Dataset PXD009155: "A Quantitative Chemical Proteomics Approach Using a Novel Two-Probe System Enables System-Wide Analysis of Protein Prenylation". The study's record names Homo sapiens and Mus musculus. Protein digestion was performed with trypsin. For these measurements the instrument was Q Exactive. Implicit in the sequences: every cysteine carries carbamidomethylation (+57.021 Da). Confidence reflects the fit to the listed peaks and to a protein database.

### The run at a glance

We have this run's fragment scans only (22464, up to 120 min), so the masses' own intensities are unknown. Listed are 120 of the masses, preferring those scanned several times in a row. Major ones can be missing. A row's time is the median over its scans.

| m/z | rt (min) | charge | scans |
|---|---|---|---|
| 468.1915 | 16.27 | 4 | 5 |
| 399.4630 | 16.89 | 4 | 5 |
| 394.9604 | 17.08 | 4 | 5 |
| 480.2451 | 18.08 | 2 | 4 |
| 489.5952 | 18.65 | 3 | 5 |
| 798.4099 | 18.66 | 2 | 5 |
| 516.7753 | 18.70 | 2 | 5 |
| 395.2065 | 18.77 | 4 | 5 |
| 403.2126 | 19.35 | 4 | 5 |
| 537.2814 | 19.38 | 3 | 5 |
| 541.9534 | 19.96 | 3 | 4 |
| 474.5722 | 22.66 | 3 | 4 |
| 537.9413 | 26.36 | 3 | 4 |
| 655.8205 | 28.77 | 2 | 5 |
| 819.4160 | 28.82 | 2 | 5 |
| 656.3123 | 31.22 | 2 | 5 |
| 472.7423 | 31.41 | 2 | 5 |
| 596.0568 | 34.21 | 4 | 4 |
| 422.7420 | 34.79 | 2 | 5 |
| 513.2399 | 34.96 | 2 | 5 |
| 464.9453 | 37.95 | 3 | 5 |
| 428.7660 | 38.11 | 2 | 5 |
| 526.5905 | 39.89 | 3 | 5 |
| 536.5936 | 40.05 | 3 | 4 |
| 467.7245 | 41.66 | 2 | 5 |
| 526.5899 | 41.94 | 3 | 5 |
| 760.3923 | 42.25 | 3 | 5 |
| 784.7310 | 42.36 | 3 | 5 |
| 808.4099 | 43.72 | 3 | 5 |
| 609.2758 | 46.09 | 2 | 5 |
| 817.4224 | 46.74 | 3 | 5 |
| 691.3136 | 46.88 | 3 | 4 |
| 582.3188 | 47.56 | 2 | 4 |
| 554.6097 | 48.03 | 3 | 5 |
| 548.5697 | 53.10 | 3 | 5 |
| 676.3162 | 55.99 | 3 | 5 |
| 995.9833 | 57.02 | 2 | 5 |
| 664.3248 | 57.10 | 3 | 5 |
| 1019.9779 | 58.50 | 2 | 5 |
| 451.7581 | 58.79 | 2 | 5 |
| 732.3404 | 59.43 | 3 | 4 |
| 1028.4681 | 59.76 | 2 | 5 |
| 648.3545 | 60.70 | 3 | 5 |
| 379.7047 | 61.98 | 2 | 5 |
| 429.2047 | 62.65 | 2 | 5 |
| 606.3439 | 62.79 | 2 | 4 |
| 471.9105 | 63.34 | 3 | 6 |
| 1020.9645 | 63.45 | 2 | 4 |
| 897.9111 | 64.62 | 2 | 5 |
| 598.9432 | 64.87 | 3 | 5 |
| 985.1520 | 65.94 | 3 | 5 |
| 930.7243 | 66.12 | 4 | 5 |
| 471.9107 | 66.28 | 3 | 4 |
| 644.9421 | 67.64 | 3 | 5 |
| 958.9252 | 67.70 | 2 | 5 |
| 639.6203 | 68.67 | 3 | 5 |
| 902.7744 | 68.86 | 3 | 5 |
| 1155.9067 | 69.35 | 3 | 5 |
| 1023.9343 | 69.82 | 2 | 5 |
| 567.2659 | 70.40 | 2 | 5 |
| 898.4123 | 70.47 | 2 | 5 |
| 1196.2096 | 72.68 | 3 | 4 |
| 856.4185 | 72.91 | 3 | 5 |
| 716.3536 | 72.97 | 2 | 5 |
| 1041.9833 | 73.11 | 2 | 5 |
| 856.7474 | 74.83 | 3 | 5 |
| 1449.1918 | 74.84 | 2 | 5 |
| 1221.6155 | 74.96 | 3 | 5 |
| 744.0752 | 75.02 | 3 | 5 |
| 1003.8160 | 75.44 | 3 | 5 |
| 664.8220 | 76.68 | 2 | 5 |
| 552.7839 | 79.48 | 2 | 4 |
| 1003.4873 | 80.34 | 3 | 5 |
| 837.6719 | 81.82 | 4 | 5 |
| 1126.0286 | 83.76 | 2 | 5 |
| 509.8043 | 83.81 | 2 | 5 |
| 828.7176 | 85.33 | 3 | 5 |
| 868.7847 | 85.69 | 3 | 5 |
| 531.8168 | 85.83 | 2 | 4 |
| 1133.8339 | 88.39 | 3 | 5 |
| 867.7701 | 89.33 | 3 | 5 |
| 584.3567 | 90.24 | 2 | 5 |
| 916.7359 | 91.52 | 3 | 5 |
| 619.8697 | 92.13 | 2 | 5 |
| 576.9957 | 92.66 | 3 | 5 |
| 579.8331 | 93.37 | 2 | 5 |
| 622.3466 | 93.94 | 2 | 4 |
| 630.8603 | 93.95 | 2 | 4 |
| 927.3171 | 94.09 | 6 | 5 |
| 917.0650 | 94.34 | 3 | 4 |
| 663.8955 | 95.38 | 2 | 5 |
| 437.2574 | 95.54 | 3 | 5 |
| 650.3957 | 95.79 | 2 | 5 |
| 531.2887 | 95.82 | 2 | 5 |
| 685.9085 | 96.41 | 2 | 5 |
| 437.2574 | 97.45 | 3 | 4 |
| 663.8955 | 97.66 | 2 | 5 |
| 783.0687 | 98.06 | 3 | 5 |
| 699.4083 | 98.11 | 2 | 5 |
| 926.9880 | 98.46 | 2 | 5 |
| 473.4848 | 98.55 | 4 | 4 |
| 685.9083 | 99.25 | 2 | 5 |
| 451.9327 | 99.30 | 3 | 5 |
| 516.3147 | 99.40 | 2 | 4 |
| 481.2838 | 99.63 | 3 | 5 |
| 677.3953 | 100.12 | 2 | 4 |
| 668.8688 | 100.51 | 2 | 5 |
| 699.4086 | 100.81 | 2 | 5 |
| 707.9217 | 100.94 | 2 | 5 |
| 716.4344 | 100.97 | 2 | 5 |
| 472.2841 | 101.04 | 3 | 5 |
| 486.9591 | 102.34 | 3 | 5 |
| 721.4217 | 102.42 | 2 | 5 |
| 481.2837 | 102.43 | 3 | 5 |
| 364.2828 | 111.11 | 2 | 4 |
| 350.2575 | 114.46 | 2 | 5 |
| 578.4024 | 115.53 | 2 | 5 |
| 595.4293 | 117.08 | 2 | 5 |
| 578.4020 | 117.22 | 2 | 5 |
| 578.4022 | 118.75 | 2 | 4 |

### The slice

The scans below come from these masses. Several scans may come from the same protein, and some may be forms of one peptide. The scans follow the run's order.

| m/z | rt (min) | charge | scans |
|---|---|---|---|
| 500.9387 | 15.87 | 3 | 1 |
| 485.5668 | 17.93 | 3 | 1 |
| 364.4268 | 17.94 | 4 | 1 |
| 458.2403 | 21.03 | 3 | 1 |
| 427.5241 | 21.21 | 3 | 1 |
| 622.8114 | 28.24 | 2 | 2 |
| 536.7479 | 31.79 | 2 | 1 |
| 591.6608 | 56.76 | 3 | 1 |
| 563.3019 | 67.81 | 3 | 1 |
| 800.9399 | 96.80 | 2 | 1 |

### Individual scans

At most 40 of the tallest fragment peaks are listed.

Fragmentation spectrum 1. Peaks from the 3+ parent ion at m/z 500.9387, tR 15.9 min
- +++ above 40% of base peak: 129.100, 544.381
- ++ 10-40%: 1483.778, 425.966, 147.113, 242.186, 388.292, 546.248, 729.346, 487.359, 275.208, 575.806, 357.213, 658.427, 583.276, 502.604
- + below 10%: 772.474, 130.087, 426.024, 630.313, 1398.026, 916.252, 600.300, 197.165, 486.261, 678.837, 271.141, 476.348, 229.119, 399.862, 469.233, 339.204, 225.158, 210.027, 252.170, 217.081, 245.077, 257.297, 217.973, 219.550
Assignments:
| m/z | ion |
|---|---|
| 130.09 | y(1)-NH3 |
| 147.11 | y(1) |
| 217.08 | internal DE-CO |
| 225.16 | b(2)-NH3 |
| 229.12 | internal ID |
| 242.19 | b(2) |
| 245.08 | internal DE |
| 271.14 | internal NGV |
| 275.21 | y(2) |
| 339.20 | b(3)-H2O |
| 357.21 | b(3) |
| 388.29 | y(3) |
| 469.23 | b(4)-NH3 |
| 486.26 | b(4) |
| 487.36 | y(4) |
| 544.38 | y(5) |
| 583.28 | b(5)-NH3 |
| 600.30 | b(5) |
| 630.31 | y(11)(2+) |
| 658.43 | y(6) |
| 729.35 | b(6) |
| 772.47 | y(7) |
Top hit: KIDENENNGVLKK
Match probability: 0.99
Alternative assignments: none close
From: DDB1- and CUL4-associated factor 8 (DCAF8, Q5TAQ9)

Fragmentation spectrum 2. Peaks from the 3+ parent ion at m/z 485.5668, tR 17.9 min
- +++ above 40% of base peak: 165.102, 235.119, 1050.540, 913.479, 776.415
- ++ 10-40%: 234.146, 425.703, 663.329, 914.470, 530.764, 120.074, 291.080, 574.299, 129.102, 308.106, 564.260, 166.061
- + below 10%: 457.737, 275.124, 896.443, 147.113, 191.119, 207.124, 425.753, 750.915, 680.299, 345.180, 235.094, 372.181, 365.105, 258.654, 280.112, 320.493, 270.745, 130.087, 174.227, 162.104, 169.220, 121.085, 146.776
Assignments:
| m/z | ion |
|---|---|
| 129.10 | y(1)-H2O |
| 130.09 | y(1)-NH3 |
| 147.11 | y(1) |
| 207.12 | internal PH-CO |
| 234.15 | y(2) |
| 235.12 | internal PH |
| 275.12 | internal HH |
| 280.11 | a(2) |
| 308.11 | b(2) |
| 345.18 | y(3)-H2O |
| 372.18 | internal PHH |
| 564.26 | y(5) |
| 574.30 | y(10)(2+) |
| 663.33 | y(6) |
| 776.42 | y(7) |
| 896.44 | y(8)-NH3 |
| 913.48 | y(8) |
| 1050.54 | y(9) |
Top hit: FCPHHLVNSESK
Match probability: 0.99
Alternative assignments: none close
From: DDB1- and CUL4-associated factor 8 (DCAF8, Q5TAQ9)

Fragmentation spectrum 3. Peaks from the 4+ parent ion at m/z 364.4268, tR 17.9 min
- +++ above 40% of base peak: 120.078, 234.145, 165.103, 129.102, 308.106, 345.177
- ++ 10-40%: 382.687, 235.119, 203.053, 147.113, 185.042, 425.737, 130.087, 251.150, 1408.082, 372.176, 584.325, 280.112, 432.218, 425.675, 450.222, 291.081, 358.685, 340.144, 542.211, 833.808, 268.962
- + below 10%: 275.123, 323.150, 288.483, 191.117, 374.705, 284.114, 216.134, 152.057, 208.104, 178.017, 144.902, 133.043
The same neutral mass as scan 2, in a different charge state and at about the same time. Shared peaks include that scan's b(2), y(1) and y(2).
Assignments:
| m/z | ion |
|---|---|
| 120.08 | Imm-F |
| 129.10 | y(1)-H2O |
| 130.09 | y(1)-NH3 |
| 133.04 | Imm-C(cam) |
| 147.11 | y(1) |
| 216.13 | y(2)-H2O |
| 234.15 | y(2) |
| 235.12 | internal PH |
| 251.15 | internal HL |
| 275.12 | internal HH |
| 280.11 | a(2) |
| 308.11 | b(2) |
| 340.14 | b(5)(2+) |
| 345.18 | y(3)-H2O |
| 372.18 | internal PHH |
| 450.22 | y(4) |
| 542.21 | b(4) |
Top hit: FCPHHLVNSESK
Match probability: 0.99
Alternative assignments: none close
From: DDB1- and CUL4-associated factor 8 (DCAF8, Q5TAQ9)

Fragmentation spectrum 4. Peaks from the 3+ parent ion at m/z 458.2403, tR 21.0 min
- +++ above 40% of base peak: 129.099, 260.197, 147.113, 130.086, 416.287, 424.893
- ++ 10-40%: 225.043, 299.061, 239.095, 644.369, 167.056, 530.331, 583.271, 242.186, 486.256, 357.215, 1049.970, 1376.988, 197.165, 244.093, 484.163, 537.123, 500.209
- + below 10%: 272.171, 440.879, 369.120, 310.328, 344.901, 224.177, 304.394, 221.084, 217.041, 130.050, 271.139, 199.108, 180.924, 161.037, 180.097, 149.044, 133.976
Against scan 1, this peptide measures about 128.10 Da lighter. Shared peaks include that scan's b(2), b(3), b(4) and y(1). Shifted by that mass: scan 1's y(3) to 260.20 (y(2) here), y(5) to 416.29 (y(4) here), y(6) to 530.33 (y(5) here), y(7) to 644.37 (y(6) here).
Assignments:
| m/z | ion |
|---|---|
| 130.09 | y(1)-NH3 |
| 147.11 | y(1) |
| 224.18 | b(2)-H2O |
| 242.19 | b(2) |
| 244.09 | internal EN |
| 260.20 | y(2) |
| 271.14 | internal NGV |
| 357.22 | b(3) |
| 416.29 | y(4) |
| 486.26 | b(4) |
| 530.33 | y(5) |
| 583.27 | b(5)-NH3 |
| 644.37 | y(6) |
Top hit: KIDENENNGVLK
Match probability: 0.99
Alternative assignments: none close
From: DDB1- and CUL4-associated factor 8 (DCAF8, Q5TAQ9)

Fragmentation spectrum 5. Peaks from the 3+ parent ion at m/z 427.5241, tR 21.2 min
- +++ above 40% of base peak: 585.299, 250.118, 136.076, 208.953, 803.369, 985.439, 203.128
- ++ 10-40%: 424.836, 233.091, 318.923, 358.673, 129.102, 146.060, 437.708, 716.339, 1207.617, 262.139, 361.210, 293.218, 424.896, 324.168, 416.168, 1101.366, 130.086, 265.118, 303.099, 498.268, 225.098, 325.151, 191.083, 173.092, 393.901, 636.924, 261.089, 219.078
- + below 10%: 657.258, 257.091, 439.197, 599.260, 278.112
Assignments:
| m/z | ion |
|---|---|
| 129.10 | y(1)-H2O |
| 130.09 | y(1)-NH3 |
| 136.08 | Imm-Y |
| 191.08 | internal SM-CO |
| 219.08 | internal SM |
| 225.10 | internal SH |
| 250.12 | a(2) |
| 261.09 | b(2)-NH3 |
| 262.14 | y(2) |
| 278.11 | b(2) |
| 324.17 | internal SHV |
| 358.67 | y(6)(2+) |
| 361.21 | y(3) |
| 437.71 | y(8)(2+) |
| 439.20 | internal SHVD |
| 498.27 | y(4) |
| 585.30 | y(5) |
| 716.34 | y(6) |
| 803.37 | y(7) |
| 985.44 | y(9)-H2O |
Top hit: NYEASMSHVDK
Match probability: 0.99
Alternative assignments: none close
From: Inositol polyphosphate-5-phosphatase A (INPP5A, Q14642)

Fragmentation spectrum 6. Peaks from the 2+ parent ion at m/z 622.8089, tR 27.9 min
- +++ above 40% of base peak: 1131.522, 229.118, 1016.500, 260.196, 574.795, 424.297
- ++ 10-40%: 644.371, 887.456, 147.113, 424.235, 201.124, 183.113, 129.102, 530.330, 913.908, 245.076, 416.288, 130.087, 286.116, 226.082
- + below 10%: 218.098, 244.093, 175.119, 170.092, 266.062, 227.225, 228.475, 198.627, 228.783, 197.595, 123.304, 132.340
Compared with scan 4, the neutral mass is about 128.10 Da lighter. The peaks in common include scan 4's y(1), y(2), y(4), y(5) and y(6). Moved by the same mass: scan 4's b(3) to 229.12 (b(2) here).
Assignments:
| m/z | ion |
|---|---|
| 129.10 | y(1)-H2O |
| 130.09 | y(1)-NH3 |
| 147.11 | y(1) |
| 201.12 | a(2) |
| 226.08 | internal EN-H2O |
| 229.12 | b(2) |
| 244.09 | internal EN |
| 245.08 | internal DE |
| 260.20 | y(2) |
| 286.12 | internal NNG |
| 416.29 | y(4) |
| 530.33 | y(5) |
| 644.37 | y(6) |
| 887.46 | y(8) |
| 1016.50 | y(9) |
| 1131.52 | y(10) |
Top hit: IDENENNGVLK
Match probability: 0.99
Alternative assignments: none close
From: DDB1- and CUL4-associated factor 8 (DCAF8, Q5TAQ9)

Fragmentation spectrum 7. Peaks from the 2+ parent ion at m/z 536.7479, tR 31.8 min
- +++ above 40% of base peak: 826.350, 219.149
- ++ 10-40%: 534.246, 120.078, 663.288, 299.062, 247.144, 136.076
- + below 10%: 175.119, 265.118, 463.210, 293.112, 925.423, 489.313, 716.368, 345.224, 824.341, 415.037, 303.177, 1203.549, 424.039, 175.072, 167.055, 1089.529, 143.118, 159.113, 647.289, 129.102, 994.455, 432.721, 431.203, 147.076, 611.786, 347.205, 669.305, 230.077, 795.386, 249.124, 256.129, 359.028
Assignments:
| m/z | ion |
|---|---|
| 136.08 | Imm-Y |
| 175.12 | y(1) |
| 219.15 | a(2) |
| 247.14 | b(2) |
| 265.12 | internal YE-CO |
| 293.11 | internal YE |
| 303.18 | y(3) |
| 463.21 | y(4) |
| 534.25 | y(5) |
| 663.29 | y(6) |
| 826.35 | y(7) |
| 925.42 | y(8) |
Top hit: FVYEACGAR
Match probability: 0.99
Alternative assignments: none close
From: DDB1- and CUL4-associated factor 8 (DCAF8, Q5TAQ9) (or a close relative)

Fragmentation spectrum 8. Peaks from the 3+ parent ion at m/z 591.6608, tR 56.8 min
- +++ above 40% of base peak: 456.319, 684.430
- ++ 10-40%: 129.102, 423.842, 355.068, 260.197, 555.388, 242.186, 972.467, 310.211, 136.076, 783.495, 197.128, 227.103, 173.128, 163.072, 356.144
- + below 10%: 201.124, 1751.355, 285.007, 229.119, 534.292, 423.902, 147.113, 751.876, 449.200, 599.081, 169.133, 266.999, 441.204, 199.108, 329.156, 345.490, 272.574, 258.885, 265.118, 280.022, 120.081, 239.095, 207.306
Assignments:
| m/z | ion |
|---|---|
| 129.10 | y(1)-H2O |
| 136.08 | Imm-Y |
| 147.11 | y(1) |
| 169.13 | internal VP-CO |
| 173.13 | internal TV-CO |
| 197.13 | internal VP |
| 199.11 | internal EP-CO |
| 201.12 | internal TV |
| 227.10 | internal EP |
| 229.12 | internal VE |
| 242.19 | b(2) |
| 260.20 | y(2) |
| 310.21 | internal PVL |
| 356.14 | internal EPE |
| 456.32 | y(4) |
| 534.29 | b(4) |
| 555.39 | y(5) |
| 684.43 | y(6) |
| 783.50 | y(7) |
| 972.47 | b(8)-H2O |
Top hit: LKYEPEETVEVPVLK
Match probability: 0.99
Alternative assignments: none close
From: Protein Spindly (SPDL1, Q96EA4)

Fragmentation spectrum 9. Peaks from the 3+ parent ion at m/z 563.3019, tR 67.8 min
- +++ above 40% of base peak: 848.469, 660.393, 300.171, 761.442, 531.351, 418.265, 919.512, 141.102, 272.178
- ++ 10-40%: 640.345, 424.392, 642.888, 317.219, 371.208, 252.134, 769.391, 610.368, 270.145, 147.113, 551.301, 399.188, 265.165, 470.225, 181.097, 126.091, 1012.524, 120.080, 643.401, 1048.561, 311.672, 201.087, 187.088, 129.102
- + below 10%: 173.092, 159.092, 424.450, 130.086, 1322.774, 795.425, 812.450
Assignments:
| m/z | ion |
|---|---|
| 129.10 | y(1)-H2O |
| 130.09 | y(1)-NH3 |
| 147.11 | y(1) |
| 159.09 | Imm-W |
| 173.09 | internal TA |
| 201.09 | internal AE |
| 252.13 | internal APT-H2O |
| 270.15 | internal APT |
| 272.18 | a(2) |
| 300.17 | b(2) |
| 317.22 | y(3) |
| 371.21 | b(3) |
| 399.19 | internal PTAE |
| 418.27 | y(4) |
| 470.23 | internal PTAEA |
| 531.35 | y(5) |
| 551.30 | b(5)-H2O |
| 640.35 | b(6) |
| 660.39 | y(6) |
| 761.44 | y(7) |
| 769.39 | b(7) |
| 848.47 | y(8) |
| 919.51 | y(9) |
| 1048.56 | y(10) |
Top hit: IWAPTAEASTELTGLK
Match probability: 0.99
Alternative assignments: none close
From: DDB1- and CUL4-associated factor 8 (DCAF8, Q5TAQ9)

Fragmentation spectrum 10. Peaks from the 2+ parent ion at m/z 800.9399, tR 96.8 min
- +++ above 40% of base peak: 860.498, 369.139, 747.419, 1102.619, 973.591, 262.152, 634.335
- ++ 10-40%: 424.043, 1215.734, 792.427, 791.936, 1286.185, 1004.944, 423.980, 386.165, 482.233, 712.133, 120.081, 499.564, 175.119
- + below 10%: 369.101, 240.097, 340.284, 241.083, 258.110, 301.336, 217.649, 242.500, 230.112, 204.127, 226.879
Assignments:
| m/z | ion |
|---|---|
| 175.12 | y(1) |
| 230.11 | a(2) |
| 240.10 | b(2)-H2O |
| 241.08 | b(2)-NH3 |
| 258.11 | b(2) |
| 369.14 | b(3)-NH3 |
| 386.17 | b(3) |
| 482.23 | b(4)-NH3 |
| 634.34 | y(5) |
| 747.42 | y(6) |
| 791.94 | precursor-H2O(2+) |
| 792.43 | precursor-NH3(2+) |
| 860.50 | y(7) |
| 973.59 | y(8) |
| 1102.62 | y(9) |
| 1215.73 | y(10) |
Top hit: QEQLELLITNLMR
Match probability: 0.99
Alternative assignments: none close
From: Protein Spindly (SPDL1, Q96EA4)

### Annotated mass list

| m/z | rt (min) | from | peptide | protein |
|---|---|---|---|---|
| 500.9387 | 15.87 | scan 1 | KIDENENNGVLKK | DCAF8 |
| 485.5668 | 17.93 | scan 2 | FCPHHLVNSESK | DCAF8 |
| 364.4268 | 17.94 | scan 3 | FCPHHLVNSESK | DCAF8 |
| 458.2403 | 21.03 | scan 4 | KIDENENNGVLK | DCAF8 |
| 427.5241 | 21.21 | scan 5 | NYEASMSHVDK | INPP5A |
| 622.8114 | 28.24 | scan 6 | IDENENNGVLK | DCAF8 |
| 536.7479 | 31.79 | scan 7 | FVYEACGAR | DCAF8 (or a close relative) |
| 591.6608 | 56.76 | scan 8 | LKYEPEETVEVPVLK | SPDL1 |
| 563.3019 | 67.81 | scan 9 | IWAPTAEASTELTGLK | DCAF8 |
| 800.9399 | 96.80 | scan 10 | QEQLELLITNLMR | SPDL1 |

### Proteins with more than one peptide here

- Scans 1, 2, 3, 4, 6, 7 and 9: 6 peptides of DDB1- and CUL4-associated factor 8 (DCAF8, Q5TAQ9). These scans cover residues 169-177, 363-387 and 504-519 of its 597 residues. 1 of the peptides could also come from a close relative.
- Scans 8 and 10: 2 peptides of Protein Spindly (SPDL1, Q96EA4). These scans cover residues 191-203 and 436-450 of its 605 residues.